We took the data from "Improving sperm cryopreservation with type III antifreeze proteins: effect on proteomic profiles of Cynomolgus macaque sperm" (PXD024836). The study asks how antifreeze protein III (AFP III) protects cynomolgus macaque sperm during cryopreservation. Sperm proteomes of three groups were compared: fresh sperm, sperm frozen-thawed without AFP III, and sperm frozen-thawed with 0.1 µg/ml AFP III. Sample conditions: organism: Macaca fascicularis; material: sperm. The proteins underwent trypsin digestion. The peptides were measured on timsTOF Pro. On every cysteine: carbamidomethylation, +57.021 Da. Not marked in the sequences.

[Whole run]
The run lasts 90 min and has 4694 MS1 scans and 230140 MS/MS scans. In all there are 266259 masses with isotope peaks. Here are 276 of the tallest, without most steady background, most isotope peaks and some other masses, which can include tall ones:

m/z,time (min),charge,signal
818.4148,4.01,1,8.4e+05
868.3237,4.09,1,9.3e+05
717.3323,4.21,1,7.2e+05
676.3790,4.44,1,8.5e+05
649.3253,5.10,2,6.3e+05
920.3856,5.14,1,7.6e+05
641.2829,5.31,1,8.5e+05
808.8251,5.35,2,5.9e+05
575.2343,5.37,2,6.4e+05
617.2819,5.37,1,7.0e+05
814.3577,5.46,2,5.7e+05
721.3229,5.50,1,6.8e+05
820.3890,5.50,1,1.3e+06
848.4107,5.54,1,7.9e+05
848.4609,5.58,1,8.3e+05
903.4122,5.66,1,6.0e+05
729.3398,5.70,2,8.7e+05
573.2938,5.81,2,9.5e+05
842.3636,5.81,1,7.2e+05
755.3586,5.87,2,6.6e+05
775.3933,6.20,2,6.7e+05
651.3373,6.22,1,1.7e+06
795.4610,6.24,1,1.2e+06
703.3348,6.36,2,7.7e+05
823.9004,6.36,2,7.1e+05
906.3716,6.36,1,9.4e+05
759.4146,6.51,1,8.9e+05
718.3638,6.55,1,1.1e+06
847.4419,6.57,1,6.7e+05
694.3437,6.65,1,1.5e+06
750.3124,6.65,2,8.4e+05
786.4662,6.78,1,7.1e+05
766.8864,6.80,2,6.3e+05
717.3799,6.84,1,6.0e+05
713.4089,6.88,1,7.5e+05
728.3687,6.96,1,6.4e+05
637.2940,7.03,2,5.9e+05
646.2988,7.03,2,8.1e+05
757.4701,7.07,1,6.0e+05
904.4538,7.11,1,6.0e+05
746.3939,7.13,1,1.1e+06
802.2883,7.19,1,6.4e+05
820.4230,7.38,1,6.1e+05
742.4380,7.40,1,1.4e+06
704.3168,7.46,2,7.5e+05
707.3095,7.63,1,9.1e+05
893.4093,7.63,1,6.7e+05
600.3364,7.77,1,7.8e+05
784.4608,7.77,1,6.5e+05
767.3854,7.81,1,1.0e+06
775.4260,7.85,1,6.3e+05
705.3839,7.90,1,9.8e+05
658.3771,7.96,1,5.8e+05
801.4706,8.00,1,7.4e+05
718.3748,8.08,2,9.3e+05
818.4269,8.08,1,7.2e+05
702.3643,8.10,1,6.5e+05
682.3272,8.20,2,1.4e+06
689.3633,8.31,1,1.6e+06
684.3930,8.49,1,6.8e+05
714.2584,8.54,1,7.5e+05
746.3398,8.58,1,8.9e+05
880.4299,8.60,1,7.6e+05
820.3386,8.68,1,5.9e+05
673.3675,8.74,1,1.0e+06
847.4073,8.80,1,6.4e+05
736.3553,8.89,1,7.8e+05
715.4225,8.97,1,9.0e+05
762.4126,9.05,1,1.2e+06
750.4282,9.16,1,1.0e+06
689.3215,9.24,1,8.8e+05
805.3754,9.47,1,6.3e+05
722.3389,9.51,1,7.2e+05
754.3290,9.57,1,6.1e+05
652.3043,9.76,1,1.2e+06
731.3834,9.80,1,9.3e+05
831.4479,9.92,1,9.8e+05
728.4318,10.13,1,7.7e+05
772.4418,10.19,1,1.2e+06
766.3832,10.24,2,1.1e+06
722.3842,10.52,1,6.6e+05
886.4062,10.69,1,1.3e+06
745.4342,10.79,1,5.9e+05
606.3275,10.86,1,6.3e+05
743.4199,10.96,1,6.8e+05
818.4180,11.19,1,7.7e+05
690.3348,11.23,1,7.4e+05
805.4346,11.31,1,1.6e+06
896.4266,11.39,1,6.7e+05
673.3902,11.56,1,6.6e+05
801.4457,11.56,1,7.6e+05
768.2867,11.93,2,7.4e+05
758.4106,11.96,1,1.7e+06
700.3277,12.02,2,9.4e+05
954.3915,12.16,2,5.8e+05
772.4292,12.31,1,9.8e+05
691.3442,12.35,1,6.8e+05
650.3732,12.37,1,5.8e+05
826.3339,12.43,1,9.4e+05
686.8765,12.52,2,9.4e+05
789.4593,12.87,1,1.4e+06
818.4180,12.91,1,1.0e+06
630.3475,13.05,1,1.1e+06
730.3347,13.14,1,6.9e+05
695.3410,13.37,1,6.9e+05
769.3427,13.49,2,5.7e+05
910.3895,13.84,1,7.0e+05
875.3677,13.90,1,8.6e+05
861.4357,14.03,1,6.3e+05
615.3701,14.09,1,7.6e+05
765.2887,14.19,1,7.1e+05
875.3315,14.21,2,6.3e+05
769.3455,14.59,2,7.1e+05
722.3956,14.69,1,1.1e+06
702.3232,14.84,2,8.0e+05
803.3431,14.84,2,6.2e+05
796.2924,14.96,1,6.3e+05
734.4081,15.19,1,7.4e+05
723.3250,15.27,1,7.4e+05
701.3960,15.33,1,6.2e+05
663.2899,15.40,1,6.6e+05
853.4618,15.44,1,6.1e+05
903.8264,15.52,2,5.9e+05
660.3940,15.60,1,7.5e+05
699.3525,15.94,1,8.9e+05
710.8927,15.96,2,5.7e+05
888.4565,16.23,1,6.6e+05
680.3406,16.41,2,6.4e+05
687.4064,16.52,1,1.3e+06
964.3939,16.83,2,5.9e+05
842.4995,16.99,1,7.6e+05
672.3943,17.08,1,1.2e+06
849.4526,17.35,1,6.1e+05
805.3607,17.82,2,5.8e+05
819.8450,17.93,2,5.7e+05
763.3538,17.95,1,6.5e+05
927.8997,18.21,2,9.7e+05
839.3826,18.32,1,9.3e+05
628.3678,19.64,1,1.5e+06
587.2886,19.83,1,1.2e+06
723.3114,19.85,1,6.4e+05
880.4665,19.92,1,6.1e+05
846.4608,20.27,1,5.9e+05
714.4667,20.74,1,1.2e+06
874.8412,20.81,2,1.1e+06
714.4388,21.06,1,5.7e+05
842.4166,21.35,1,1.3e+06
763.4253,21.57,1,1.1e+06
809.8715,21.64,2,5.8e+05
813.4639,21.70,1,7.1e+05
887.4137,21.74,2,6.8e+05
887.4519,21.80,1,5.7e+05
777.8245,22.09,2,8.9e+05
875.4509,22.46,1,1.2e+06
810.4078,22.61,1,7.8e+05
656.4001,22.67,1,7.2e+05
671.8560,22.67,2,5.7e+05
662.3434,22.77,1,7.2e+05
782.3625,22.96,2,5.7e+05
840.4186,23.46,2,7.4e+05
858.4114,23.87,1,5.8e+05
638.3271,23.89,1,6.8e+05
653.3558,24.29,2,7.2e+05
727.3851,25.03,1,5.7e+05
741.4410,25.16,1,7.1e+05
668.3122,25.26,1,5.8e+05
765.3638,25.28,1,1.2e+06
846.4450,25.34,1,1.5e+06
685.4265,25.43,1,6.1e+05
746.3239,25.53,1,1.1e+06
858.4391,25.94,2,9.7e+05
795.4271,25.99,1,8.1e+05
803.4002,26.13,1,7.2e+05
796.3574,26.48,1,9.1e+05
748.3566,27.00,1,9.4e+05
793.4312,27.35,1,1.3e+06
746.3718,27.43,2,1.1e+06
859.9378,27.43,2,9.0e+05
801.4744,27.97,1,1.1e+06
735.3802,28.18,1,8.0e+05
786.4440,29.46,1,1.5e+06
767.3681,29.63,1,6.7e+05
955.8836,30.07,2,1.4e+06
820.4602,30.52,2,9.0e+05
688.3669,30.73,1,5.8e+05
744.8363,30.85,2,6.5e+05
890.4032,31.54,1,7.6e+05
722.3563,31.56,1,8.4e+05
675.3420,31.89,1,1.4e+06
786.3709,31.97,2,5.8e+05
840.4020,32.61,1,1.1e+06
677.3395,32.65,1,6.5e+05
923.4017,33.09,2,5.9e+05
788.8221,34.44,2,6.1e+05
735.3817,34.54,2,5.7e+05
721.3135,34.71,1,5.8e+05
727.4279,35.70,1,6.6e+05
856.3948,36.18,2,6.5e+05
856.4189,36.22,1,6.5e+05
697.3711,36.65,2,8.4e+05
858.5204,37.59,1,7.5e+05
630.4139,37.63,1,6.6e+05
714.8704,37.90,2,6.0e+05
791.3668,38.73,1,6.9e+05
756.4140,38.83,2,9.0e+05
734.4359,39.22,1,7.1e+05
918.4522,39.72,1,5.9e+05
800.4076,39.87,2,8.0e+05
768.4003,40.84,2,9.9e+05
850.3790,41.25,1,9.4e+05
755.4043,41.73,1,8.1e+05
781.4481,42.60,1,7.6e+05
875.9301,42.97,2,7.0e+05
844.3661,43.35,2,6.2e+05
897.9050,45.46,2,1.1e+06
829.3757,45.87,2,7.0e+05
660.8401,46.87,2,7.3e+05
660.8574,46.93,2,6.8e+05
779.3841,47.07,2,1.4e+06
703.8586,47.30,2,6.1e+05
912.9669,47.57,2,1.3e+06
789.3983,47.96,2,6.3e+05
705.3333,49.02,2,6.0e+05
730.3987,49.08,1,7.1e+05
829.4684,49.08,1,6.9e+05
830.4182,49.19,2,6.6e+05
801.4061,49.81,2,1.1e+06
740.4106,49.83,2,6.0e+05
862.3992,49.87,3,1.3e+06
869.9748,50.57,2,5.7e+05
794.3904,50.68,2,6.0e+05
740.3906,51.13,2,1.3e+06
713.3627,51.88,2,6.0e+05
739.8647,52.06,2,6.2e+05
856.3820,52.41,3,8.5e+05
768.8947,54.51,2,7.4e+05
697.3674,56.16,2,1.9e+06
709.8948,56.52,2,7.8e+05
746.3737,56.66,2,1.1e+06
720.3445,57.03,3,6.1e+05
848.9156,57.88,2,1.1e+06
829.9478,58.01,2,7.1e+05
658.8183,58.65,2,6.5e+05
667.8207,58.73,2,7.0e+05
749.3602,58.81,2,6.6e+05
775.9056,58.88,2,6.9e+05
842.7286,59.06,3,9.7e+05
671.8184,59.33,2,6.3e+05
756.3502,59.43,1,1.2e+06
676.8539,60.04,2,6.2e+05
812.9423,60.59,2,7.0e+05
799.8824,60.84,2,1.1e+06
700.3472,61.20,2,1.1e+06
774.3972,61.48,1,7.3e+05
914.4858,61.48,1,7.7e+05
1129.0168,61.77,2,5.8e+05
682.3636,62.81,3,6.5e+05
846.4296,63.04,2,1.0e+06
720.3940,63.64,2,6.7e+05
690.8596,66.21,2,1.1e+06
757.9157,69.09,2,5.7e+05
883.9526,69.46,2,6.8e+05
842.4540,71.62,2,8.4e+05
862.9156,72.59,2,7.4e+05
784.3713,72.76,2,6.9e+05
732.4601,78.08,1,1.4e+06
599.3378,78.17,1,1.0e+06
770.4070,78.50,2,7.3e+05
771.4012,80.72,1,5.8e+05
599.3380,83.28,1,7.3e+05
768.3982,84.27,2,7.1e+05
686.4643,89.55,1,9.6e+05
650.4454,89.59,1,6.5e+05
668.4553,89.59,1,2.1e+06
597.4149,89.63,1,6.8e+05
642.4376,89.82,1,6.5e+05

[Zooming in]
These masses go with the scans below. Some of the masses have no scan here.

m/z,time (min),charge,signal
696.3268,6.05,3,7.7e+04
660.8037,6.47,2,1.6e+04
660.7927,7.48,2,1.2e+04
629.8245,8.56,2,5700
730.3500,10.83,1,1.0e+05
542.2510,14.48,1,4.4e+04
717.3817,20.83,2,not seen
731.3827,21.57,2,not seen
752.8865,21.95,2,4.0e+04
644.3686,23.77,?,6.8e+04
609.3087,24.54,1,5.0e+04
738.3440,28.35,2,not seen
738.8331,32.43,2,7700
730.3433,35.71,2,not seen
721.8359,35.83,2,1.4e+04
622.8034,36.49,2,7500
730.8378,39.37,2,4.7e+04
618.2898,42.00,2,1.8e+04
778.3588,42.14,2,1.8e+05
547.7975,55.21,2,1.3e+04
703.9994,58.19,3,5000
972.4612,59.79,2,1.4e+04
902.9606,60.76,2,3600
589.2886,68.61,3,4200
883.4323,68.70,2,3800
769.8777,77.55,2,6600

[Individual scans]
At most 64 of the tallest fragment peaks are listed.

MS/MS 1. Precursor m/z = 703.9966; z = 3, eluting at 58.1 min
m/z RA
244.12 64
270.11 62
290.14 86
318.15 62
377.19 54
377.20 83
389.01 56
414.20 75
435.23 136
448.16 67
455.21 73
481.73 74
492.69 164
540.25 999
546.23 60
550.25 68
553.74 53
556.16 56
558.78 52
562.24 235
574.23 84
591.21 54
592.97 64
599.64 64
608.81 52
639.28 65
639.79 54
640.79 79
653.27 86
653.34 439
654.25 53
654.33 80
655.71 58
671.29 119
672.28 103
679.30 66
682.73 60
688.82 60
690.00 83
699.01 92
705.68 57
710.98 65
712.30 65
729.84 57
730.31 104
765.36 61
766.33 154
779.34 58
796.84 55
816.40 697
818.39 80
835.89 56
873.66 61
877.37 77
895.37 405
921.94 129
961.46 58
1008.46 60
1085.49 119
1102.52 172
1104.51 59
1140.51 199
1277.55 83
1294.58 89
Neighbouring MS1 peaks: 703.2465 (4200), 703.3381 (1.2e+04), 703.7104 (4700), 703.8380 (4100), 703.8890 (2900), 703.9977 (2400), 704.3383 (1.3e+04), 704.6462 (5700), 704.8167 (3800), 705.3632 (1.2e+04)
ID: SHPLDESEIDK(+43.01)YLYAMR (prob. 0.90)
Matched peaks:
mz,ion
377.20,y3
540.25,y4
653.34,y5
816.40,y6
1102.52,y8
435.23,b4
550.25,b5
679.30,b6
766.33,b7
895.37,b8
1008.46,b9
562.24,b10^2
1294.58,b11
1085.49,y8-17
877.37,b8-18
1277.55,b11-17
639.28,b11-17^2
455.21,internal PLDE
671.29,internal PLDESE

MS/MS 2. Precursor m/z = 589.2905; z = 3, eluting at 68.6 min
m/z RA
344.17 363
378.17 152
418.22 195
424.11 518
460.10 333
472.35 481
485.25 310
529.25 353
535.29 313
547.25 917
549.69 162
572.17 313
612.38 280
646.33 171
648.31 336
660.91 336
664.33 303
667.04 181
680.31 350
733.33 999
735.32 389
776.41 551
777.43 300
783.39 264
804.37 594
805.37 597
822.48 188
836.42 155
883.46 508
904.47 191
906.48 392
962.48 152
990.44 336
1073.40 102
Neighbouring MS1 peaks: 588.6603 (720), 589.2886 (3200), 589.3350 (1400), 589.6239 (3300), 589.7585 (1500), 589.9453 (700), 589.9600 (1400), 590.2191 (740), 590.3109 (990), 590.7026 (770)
ID: KYEELLWAWEGWR (prob. 0.90)
Matched peaks:
mz,ion
418.22,y3
547.25,y4
733.33,y5
804.37,y6
990.44,y7
776.41,b6
962.48,b7
344.17,y2-17
529.25,y4-18
664.33,y10-18^2
805.37,y6 M+1

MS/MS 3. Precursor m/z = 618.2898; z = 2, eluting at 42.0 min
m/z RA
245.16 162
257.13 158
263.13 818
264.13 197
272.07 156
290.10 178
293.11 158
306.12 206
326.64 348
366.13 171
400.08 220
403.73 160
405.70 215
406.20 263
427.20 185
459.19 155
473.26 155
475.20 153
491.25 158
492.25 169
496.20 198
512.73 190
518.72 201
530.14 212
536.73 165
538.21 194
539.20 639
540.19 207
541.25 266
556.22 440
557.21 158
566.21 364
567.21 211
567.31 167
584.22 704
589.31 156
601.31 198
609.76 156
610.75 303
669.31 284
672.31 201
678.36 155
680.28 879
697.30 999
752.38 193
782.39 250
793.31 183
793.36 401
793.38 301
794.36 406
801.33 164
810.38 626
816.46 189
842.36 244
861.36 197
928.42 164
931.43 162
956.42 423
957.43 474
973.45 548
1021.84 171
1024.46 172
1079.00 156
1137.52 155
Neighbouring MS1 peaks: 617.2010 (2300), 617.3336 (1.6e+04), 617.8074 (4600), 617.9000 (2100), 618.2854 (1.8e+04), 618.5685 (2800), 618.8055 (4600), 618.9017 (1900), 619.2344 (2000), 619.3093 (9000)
ID: QCTGHIIYPF (prob. 0.70); or anything else (prob. 0.30)
Matched peaks:
mz,ion
263.13,y2
584.22,b5
697.30,b6
810.38,b7
973.45,b8
272.07,b2-17
566.21,b5-18
680.28,b6-17
793.36,b7-17
956.42,b8-17
556.22,a5
669.31,a6
782.39,a7
794.36,b7-17 M+1
957.43,b8-17 M+1

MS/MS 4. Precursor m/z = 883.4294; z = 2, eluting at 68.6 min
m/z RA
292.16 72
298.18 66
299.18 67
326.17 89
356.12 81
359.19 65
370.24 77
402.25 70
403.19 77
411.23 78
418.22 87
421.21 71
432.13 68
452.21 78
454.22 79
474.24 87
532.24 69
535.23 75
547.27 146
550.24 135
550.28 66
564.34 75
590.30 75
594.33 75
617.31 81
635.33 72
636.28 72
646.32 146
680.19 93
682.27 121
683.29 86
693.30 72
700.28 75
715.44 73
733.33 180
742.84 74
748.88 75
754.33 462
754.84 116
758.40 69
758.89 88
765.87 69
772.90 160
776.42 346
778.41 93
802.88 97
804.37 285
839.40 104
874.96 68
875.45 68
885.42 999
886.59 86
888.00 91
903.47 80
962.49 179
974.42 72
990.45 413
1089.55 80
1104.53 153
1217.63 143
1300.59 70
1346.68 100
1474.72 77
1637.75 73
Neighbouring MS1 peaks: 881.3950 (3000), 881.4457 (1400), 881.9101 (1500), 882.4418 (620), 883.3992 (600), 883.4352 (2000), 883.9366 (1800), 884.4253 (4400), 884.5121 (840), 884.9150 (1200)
The same neutral mass as scan 2, in a different charge state and at about the same time. The peaks in common include scan 2's b6, b7, y3, y5, y6 and y7.
ID: KYEELLWAWEGWR (prob. 0.99)
Matched peaks:
mz,ion
418.22,y3
547.27,y4
733.33,y5
804.37,y6
990.45,y7
1474.72,y11
1637.75,y12
421.21,b3
550.24,b4
776.42,b6
962.49,b7
403.19,b3-18
532.24,b4-18
758.40,b6-18
535.23,internal YEEL

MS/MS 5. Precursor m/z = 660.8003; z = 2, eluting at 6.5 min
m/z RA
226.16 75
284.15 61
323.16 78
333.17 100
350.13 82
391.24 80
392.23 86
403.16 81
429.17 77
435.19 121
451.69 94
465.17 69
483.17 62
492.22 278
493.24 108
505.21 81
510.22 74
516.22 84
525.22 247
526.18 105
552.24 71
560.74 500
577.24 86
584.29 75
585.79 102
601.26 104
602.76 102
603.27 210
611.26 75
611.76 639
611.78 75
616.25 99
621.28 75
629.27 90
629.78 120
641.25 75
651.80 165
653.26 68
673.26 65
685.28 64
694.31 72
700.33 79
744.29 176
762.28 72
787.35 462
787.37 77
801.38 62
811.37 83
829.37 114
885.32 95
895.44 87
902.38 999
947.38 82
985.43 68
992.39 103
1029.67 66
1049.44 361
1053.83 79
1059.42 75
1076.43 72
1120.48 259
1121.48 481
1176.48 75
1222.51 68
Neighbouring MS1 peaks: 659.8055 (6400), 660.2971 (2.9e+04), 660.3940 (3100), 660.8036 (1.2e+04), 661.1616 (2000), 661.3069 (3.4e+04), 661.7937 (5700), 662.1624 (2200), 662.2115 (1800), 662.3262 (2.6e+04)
ID: VTAFDSAHDTEK (prob. 0.99)
Matched peaks:
mz,ion
492.22,y4
629.27,y5
700.33,y6
787.35,y7
902.38,y8
451.69,y8^2
1049.44,y9
525.22,y9^2
1120.48,y10
560.74,y10^2
611.26,y11^2
621.28,b6
829.37,b8
516.22,y9-18^2
552.24,y10-17^2
602.76,y11-17^2
603.27,b6-18
811.37,b8-18
801.38,a8
651.80,p-18^2
350.13,internal FDS

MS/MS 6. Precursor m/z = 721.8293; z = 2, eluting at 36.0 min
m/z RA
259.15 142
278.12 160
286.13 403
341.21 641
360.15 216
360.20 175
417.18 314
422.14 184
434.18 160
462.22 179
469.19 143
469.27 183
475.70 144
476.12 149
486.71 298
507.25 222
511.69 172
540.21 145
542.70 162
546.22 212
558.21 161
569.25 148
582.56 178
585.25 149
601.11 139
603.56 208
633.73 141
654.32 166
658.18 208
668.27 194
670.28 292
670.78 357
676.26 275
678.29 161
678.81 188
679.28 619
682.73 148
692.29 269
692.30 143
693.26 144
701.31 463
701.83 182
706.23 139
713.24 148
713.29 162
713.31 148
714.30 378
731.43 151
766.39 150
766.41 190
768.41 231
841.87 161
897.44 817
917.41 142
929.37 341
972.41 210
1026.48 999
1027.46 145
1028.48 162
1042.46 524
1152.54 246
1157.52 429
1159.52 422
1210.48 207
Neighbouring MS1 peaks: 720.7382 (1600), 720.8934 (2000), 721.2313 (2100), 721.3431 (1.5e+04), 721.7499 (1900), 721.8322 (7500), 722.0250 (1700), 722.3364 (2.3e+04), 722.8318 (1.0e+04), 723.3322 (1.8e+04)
ID: DAVMEMN(-17.03)SIQPPK (prob. 0.70); or anything else (prob. 0.30)
Matched peaks:
mz,ion
341.21,y3
469.27,y4
766.39,y7
897.44,y8
1026.48,y9
1157.52,y10
286.13,b3
417.18,b4
546.22,b5
713.31,p-17^2
360.15,internal VME

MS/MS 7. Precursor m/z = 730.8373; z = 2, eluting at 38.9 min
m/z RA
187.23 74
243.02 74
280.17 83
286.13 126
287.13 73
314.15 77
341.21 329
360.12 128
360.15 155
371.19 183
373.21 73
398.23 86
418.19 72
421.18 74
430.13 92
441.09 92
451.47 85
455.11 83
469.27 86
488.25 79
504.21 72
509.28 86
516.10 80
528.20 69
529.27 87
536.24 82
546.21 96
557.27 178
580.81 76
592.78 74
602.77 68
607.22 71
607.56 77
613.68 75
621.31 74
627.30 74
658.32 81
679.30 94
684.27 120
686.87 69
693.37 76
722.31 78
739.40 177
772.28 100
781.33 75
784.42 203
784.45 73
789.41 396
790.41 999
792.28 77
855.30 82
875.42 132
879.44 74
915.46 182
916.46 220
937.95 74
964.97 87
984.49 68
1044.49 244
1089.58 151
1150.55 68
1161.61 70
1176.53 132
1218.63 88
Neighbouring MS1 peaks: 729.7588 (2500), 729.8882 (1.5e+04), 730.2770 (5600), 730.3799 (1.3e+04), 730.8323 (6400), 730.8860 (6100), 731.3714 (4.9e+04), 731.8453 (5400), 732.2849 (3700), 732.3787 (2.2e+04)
ID: DAVMEMN(+0.98)SIQPPK (prob. 0.80); or anything else (prob. 0.20)
Matched peaks:
mz,ion
341.21,y3
469.27,y4
784.42,y7
915.46,y8
1044.49,y9
286.13,b3
546.21,b5
792.28,b7
528.20,b5-18
722.31,p-17^2

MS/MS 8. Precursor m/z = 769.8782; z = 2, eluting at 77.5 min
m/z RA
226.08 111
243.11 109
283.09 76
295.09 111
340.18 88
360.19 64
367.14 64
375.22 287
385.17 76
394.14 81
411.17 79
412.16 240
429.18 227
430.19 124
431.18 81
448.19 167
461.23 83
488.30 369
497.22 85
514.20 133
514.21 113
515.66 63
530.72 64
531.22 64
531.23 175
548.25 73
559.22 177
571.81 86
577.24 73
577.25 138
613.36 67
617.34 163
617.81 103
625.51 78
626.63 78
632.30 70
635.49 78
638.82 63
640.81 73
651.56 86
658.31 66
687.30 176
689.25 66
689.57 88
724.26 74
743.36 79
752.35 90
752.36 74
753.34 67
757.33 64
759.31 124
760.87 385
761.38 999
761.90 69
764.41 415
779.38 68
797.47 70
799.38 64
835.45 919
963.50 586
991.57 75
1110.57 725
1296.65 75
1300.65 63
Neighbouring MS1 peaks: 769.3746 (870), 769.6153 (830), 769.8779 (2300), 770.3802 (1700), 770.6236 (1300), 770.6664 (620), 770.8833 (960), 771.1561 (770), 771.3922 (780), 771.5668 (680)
ID: QNWFQAFEILDK (prob. 0.99)
Matched peaks:
mz,ion
375.22,y3
488.30,y4
617.34,y5
764.41,y6
835.45,y7
963.50,y8
1110.57,y9
1296.65,y10
243.11,b2
429.18,b3
226.08,b2-17
411.17,b3-18
412.16,b3-17
559.22,b4-17
757.33,b6-18
760.87,p-18^2

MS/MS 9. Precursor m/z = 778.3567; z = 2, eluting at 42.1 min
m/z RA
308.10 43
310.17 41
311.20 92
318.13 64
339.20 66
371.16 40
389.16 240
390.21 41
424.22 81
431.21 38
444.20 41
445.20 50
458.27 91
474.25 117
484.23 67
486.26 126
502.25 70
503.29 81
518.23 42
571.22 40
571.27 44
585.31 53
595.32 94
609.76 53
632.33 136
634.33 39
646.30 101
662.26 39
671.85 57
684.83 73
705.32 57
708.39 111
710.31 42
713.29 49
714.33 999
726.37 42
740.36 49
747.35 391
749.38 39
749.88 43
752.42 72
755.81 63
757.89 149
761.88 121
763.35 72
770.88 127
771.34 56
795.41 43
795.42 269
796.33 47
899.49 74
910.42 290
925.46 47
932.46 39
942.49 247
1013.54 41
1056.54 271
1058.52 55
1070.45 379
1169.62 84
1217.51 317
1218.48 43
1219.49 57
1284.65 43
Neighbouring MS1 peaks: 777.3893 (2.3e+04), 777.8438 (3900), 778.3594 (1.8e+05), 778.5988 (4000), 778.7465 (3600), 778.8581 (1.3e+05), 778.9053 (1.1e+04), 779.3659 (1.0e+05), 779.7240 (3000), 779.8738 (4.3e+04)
ID: GAPIFCYDEINTR (prob. 0.99)
Matched peaks:
mz,ion
390.21,y3
503.29,y4
632.33,y5
747.35,y6
910.42,y7
1070.45,y8
1217.51,y9
714.33,y11^2
339.20,b4
486.26,b5
646.30,b6
705.32,y11-18^2
311.20,a4
458.27,a5
518.23,internal PIFC
796.33,internal PIFCYD

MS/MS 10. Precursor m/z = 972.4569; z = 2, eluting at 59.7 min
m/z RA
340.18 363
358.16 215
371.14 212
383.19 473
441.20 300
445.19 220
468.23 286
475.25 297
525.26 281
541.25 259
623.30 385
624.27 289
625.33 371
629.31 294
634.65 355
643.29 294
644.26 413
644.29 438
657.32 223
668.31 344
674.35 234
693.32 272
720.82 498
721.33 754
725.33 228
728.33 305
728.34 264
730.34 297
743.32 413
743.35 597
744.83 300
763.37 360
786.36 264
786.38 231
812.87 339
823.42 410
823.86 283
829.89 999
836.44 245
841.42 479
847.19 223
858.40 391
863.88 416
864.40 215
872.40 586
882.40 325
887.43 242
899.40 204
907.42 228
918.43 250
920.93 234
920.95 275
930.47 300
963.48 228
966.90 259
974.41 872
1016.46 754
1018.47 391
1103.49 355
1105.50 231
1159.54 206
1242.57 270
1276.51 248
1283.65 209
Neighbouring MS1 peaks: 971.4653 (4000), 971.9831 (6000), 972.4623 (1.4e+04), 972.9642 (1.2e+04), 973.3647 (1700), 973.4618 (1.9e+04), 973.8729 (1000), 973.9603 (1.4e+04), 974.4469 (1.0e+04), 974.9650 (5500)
ID: unknown

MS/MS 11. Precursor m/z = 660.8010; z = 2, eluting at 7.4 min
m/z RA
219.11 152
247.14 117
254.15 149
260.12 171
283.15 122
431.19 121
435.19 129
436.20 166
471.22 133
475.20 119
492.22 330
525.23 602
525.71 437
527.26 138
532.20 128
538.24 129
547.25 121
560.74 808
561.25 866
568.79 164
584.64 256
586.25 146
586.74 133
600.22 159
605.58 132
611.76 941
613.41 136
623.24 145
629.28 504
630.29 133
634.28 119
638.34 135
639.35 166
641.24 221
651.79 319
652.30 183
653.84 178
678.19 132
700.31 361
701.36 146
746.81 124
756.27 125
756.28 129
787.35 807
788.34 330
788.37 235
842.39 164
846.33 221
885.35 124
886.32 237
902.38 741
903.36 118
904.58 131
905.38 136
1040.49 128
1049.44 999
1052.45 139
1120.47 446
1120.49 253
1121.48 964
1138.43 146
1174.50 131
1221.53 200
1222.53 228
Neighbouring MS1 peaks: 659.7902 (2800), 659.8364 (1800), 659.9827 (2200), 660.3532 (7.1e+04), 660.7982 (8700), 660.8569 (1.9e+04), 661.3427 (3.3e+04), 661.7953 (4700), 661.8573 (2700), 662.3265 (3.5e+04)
Same precursor as scan 5. Recurring here: that scan's y5, y6, y7, y8, y9, y9^2, y10 and y10^2.
ID: VTAFDSAHDTEK (prob. 0.99)
Matched peaks:
mz,ion
492.22,y4
629.28,y5
700.31,y6
787.35,y7
902.38,y8
1049.44,y9
525.23,y9^2
1120.49,y10
560.74,y10^2
1221.53,y11
1174.50,b11
475.20,y4-17
885.35,y8-17
254.15,b3-18
651.79,p-18^2
561.25,y10^2 M+1
1222.53,y11 M+1

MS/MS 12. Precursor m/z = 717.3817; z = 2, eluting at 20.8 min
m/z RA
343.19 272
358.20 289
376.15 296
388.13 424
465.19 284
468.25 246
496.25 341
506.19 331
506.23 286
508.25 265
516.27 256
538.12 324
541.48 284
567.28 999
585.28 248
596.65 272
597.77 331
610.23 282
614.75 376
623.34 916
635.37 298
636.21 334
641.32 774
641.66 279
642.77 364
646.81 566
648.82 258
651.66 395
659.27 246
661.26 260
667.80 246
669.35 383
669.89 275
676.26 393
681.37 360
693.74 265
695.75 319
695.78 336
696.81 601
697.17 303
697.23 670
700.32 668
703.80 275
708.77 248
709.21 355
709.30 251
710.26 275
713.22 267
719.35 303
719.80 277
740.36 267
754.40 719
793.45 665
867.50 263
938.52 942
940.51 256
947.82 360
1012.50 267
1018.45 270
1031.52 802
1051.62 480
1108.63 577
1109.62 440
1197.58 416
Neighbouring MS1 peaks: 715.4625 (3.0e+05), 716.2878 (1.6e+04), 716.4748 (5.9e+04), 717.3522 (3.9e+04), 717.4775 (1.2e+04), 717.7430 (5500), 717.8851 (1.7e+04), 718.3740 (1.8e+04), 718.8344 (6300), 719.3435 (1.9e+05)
ID: STHGLAILGPENPK (prob. 0.99)
Matched peaks:
mz,ion
641.32,y6
754.40,y7
867.50,y8
938.52,y9
1051.62,y10
1108.63,y11
623.34,y12^2
496.25,b5
793.45,b8
567.28,y5-17
468.25,a5

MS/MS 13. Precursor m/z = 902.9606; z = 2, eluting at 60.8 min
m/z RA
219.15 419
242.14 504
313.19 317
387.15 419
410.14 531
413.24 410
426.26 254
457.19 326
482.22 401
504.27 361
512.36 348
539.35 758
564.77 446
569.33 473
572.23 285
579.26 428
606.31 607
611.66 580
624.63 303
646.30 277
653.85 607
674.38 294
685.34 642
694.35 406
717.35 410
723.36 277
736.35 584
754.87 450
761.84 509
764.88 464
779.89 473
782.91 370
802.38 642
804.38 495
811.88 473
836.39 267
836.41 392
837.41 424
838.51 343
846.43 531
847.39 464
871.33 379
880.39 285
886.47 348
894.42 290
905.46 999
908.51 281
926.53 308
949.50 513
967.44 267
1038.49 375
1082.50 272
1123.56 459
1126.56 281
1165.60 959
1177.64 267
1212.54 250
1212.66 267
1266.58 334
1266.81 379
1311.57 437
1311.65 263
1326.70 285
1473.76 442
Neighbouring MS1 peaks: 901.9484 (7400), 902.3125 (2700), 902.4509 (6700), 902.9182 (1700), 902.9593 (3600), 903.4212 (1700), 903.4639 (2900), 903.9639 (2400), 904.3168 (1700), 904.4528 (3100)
ID: ILAQILADSGIDTSEMK (prob. 0.90)
Matched peaks:
mz,ion
880.39,y8
967.44,y9
1266.58,y12
846.43,y16^2
539.35,b5
838.51,b8
837.41,y16-18^2
908.51,b9-17

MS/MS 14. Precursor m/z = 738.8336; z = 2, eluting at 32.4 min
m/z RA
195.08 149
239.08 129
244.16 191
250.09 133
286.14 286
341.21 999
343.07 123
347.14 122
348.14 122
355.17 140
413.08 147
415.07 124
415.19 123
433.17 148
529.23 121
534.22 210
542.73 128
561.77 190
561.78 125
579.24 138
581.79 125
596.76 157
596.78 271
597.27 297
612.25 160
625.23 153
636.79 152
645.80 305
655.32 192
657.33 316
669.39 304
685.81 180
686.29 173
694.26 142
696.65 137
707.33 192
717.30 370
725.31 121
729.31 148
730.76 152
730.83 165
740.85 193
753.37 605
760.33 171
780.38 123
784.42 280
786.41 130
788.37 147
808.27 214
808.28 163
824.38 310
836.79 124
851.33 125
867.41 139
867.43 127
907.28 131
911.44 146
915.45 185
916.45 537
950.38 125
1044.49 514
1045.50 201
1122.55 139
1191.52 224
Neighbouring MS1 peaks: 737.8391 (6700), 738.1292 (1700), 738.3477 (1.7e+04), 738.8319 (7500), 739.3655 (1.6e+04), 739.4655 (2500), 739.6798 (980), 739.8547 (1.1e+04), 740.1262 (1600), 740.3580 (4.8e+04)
ID: DAVM(+15.99)EMN(+0.98)SIQPPK (prob. 0.95)
Matched peaks:
mz,ion
341.21,y3
669.39,y6
784.42,y7
915.45,y8
1044.49,y9
1191.52,y10
645.80,y11^2
286.14,b3
433.17,b4
808.28,b7
636.79,y11-18^2

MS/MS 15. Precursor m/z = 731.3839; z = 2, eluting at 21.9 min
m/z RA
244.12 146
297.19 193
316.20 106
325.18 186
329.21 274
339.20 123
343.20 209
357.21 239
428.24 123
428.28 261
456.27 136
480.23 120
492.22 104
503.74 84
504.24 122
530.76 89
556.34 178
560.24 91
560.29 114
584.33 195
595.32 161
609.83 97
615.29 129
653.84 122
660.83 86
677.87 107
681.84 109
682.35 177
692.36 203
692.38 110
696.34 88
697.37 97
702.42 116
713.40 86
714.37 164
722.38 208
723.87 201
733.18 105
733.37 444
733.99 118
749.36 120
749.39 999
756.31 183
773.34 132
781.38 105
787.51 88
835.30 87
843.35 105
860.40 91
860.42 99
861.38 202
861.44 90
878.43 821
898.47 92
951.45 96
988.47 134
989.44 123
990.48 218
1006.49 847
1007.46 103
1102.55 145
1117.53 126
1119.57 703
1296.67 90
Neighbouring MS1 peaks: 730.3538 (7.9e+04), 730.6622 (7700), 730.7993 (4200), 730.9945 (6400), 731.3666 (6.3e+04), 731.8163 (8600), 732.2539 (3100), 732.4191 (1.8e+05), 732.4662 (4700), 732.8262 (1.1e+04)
ID: VGSVLQEGCGKISK (prob. 0.90)
Matched peaks:
mz,ion
692.38,y6
749.39,y7
878.43,y8
1006.49,y9
503.74,y9^2
1119.57,y10
560.29,y10^2
609.83,y11^2
681.84,y13^2
343.20,b4
456.27,b5
584.33,b6
329.21,y3-18
860.42,y8-18
988.47,y9-18
989.44,y9-17
1102.55,y10-17
325.18,b4-18
696.34,b7-17
428.28,a5
722.38,p-18^2
357.21,internal GSVL

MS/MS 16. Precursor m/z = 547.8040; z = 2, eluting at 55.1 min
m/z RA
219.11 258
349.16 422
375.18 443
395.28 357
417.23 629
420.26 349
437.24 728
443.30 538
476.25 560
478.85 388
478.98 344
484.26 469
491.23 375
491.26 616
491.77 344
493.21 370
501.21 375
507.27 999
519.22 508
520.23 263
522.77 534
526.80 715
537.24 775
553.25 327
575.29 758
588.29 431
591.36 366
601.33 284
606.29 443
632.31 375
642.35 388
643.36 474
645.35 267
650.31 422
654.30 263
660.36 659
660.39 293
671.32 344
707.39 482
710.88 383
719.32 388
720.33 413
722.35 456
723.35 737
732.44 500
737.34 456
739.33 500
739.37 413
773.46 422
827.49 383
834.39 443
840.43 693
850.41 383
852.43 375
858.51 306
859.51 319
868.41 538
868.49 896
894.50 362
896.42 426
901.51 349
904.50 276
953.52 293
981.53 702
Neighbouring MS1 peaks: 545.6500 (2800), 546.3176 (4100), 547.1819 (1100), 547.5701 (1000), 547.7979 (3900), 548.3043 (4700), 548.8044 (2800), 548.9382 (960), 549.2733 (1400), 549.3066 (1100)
ID: not identified

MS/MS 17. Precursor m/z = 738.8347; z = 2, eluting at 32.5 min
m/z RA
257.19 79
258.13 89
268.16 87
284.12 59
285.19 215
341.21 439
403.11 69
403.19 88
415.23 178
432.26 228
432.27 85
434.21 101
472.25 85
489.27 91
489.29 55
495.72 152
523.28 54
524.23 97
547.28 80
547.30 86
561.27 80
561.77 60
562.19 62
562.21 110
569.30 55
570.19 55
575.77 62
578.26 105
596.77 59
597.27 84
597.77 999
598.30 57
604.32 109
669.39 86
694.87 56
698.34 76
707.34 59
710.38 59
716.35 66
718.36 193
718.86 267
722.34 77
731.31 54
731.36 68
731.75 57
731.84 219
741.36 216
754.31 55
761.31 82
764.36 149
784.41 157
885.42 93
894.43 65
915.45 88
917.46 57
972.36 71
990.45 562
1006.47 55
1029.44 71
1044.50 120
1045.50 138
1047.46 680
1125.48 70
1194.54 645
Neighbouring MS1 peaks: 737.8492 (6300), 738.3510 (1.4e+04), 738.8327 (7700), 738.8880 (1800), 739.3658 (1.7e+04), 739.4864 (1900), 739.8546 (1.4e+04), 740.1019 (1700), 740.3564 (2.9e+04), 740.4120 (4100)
The same precursor as scan 14 and at about the same time. The peaks in common include scan 14's y3, y6, y7, y8 and y9.
ID: DAVM(+15.99)EMN(+0.98)SIQPPK (prob. 0.60); or anything else (prob. 0.40)
Matched peaks:
mz,ion
341.21,y3
669.39,y6
784.41,y7
915.45,y8
1044.50,y9
562.21,b5
1045.50,y9 M+1

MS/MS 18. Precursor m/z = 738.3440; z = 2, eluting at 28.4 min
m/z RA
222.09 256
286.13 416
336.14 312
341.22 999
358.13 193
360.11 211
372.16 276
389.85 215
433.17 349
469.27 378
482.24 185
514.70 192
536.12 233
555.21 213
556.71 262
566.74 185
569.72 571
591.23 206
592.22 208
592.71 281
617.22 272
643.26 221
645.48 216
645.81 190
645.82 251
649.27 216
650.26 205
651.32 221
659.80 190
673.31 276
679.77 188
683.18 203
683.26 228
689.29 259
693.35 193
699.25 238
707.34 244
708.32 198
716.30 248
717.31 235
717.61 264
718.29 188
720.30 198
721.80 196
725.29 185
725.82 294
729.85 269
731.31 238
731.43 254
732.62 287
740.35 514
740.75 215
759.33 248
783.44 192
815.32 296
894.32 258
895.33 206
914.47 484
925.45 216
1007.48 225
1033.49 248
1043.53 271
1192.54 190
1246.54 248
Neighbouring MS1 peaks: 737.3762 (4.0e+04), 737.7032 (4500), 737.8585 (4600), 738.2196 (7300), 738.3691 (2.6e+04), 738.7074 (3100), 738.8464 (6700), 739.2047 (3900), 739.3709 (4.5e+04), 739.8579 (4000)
Relative to scan 14, this peptide measures about 0.98 Da lighter. The peaks in common include that scan's b3, b4 and y3. Shifted by that mass: that scan's y7 to 783.44, y8 to 914.47, y9 to 1043.53.
ID: DAVM(+15.99)EMNSIQPPK (prob. 0.99)
Matched peaks:
mz,ion
341.22,y3
469.27,y4
783.44,y7
914.47,y8
1043.53,y9
286.13,b3
433.17,b4
894.32,b8
729.85,p-17^2

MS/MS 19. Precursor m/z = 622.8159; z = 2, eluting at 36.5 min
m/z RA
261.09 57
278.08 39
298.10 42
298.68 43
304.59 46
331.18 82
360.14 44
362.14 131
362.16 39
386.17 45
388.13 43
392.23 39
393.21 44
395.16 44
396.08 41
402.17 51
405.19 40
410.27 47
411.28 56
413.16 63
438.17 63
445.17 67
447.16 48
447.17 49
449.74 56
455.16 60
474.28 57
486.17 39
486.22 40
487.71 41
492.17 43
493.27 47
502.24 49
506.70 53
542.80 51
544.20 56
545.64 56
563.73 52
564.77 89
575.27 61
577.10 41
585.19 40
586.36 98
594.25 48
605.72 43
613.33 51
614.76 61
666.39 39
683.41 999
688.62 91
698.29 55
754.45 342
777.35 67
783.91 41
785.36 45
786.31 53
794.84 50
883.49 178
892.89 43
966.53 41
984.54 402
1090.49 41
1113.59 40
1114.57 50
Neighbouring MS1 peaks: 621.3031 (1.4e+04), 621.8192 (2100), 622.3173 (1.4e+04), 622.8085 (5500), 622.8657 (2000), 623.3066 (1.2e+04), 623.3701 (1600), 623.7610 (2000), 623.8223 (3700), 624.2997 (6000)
ID: METEAPLQVAR (prob. 0.99)
Matched peaks:
mz,ion
586.36,y5
683.41,y6
754.45,y7
883.49,y8
984.54,y9
1113.59,y10
261.09,b2
362.14,b3
666.39,y6-17
966.53,y9-18
544.20,b5-18
360.14,internal ETE

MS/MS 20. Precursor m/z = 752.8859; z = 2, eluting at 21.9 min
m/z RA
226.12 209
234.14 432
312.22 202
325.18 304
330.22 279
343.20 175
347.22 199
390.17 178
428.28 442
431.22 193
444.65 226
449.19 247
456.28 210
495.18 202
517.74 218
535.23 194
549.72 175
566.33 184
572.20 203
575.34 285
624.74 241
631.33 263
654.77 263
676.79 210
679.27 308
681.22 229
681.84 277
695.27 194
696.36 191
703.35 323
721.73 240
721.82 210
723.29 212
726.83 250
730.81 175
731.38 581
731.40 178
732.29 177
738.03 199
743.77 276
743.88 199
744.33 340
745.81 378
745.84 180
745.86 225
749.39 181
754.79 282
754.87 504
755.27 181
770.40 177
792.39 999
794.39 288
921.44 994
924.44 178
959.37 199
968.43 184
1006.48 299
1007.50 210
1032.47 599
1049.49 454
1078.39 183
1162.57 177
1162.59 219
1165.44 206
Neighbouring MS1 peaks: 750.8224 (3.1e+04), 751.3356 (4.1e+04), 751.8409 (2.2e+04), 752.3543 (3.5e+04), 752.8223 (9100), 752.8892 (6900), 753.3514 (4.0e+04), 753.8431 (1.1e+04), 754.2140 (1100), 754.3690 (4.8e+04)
Relative to scan 15, the neutral mass is about 43.00 Da heavier. Shared peaks include scan 15's b4 and b5. Moved by the same mass, divided by the ion's charge: that scan's y7 to 792.39, y8 to 921.44, y9 to 1049.49, y10 to 1162.59, y11^2 to 631.33.
ID: VGSVLQEGCGK(+43.01)ISK (prob. 0.85); or anything else (prob. 0.15)
Matched peaks:
mz,ion
234.14,y2
347.22,y3
575.34,y5
792.39,y7
921.44,y8
1049.49,y9
1162.59,y10
631.33,y11^2
703.35,y13^2
343.20,b4
456.28,b5
770.40,b8
1032.47,y9-17
226.12,b3-18
325.18,b4-18
566.33,b6-18
696.36,b7-17
428.28,a5
743.88,p-18^2

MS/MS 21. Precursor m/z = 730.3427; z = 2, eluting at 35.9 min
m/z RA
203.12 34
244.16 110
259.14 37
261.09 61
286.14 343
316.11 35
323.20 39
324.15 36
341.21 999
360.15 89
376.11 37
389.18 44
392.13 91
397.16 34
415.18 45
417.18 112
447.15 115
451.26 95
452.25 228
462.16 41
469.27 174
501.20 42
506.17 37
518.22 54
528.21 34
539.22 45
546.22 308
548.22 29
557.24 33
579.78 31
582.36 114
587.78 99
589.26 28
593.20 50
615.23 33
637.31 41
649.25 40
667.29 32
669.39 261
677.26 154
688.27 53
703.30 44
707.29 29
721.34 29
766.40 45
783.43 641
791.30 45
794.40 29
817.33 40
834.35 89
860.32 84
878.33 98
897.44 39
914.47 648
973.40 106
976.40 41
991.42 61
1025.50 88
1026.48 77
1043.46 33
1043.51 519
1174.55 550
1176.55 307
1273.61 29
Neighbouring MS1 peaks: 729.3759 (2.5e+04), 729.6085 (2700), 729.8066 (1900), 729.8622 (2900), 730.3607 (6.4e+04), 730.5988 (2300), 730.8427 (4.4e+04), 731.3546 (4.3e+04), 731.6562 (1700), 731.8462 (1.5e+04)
Compared with scan 18, the neutral mass is about 16.00 Da lighter. Recurring here: scan 18's b3, y3, y4, y7, y8 and y9. Shifted by that mass: scan 18's b4 to 417.18, b8 to 878.33.
ID: DAVMEMNSIQPPK (prob. 0.99)
Matched peaks:
mz,ion
244.16,y2
341.21,y3
469.27,y4
582.36,y5
669.39,y6
783.43,y7
914.47,y8
1043.51,y9
1174.55,y10
587.78,y10^2
1273.61,y11
637.31,y11^2
286.14,b3
417.18,b4
546.22,b5
677.26,b6
791.30,b7
878.33,b8
991.42,b9
323.20,y3-18
451.26,y4-18
452.25,y4-17
766.40,y7-17
897.44,y8-17
1025.50,y9-18
1026.48,y9-17
860.32,b8-18
973.40,b9-18
389.18,a4
518.22,a5
721.34,p-18^2
261.09,internal ME
360.15,internal VME
392.13,internal MEM
462.16,internal EMNS
506.17,internal MEMN

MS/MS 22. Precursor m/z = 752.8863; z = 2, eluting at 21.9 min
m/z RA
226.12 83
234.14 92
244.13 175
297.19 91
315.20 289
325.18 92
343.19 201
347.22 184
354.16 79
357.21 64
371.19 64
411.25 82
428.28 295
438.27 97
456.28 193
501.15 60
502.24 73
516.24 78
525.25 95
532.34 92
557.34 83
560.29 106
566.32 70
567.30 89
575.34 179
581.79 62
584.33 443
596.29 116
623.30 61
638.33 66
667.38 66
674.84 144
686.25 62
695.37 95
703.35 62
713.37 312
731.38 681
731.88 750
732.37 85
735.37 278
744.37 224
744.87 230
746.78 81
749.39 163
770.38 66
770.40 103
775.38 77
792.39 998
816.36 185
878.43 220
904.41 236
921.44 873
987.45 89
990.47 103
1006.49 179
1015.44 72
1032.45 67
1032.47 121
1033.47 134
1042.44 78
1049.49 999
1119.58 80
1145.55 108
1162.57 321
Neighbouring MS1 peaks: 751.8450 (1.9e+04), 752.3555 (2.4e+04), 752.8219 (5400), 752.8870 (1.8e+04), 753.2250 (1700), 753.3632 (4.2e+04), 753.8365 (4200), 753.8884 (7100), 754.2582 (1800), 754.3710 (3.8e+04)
Same precursor as scan 20 and at about the same time. Recurring here: scan 20's y2, y3, y5, y7, y8, y9, y10 and y13^2.
ID: VGSVLQEGCGK(+43.01)ISK (prob. 0.75); or anything else (prob. 0.25)
Matched peaks:
mz,ion
234.14,y2
347.22,y3
575.34,y5
735.37,y6
792.39,y7
921.44,y8
1049.49,y9
525.25,y9^2
1162.57,y10
581.79,y10^2
674.84,y12^2
703.35,y13^2
244.13,b3
343.19,b4
456.28,b5
584.33,b6
713.37,b7
770.40,b8
987.45,b10
557.34,y5-18
775.38,y7-17
904.41,y8-17
1032.47,y9-17
516.24,y9-18^2
1145.55,y10-17
226.12,b3-18
325.18,b4-18
438.27,b5-18
566.32,b6-18
567.30,b6-17
695.37,b7-18
315.20,a4
428.28,a5
744.37,p-17^2
357.21,internal GSVL
371.19,internal LQE
502.24,internal CGK(+43.01)I
744.87,p-17^2 M+1
1033.47,y9-17 M+1

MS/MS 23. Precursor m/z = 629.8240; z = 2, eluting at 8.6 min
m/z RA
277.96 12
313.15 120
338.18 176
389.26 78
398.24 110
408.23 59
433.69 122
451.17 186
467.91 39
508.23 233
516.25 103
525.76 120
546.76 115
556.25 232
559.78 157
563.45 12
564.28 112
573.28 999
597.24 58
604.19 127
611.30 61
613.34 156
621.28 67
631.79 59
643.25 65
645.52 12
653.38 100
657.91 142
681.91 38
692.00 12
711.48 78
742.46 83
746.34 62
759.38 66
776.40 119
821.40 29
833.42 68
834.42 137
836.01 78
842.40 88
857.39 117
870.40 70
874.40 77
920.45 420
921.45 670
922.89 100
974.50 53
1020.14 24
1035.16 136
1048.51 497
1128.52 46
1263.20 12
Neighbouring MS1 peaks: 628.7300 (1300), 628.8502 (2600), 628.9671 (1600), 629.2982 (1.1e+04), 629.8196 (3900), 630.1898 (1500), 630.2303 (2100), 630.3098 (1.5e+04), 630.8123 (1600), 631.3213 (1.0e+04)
ID: LPQSGYSHLTR (prob. 0.99)
Matched peaks:
mz,ion
613.34,y5
776.40,y6
833.42,y7
920.45,y8
1048.51,y9
573.28,y10^2
870.40,b8
759.38,y6-17
516.25,y9-17^2
1128.52,y10-17
564.28,y10-18^2
842.40,a8
338.18,internal SHL

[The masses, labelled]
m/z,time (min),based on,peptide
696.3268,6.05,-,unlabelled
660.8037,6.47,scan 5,VTAFDSAHDTEK
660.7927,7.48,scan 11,VTAFDSAHDTEK
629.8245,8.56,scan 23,LPQSGYSHLTR
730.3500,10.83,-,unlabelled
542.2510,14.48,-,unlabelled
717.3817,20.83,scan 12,STHGLAILGPENPK
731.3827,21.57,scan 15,VGSVLQEGCGKISK
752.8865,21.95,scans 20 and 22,VGSVLQEGCGK(+43.01)ISK
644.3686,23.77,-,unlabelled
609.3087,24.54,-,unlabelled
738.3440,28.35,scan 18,DAVM(+15.99)EMNSIQPPK
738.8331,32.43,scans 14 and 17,DAVM(+15.99)EMN(+0.98)SIQPPK
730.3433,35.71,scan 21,DAVMEMNSIQPPK
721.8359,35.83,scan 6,DAVMEMN(-17.03)SIQPPK (uncertain)
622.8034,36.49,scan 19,METEAPLQVAR
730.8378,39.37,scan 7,DAVMEMN(+0.98)SIQPPK (uncertain)
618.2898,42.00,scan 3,QCTGHIIYPF (uncertain)
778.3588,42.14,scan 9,GAPIFCYDEINTR
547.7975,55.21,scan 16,unlabelled
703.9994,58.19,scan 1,SHPLDESEIDK(+43.01)YLYAMR
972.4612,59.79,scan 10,unlabelled
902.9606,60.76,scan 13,ILAQILADSGIDTSEMK
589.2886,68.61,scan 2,KYEELLWAWEGWR
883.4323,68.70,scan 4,KYEELLWAWEGWR
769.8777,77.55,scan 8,QNWFQAFEILDK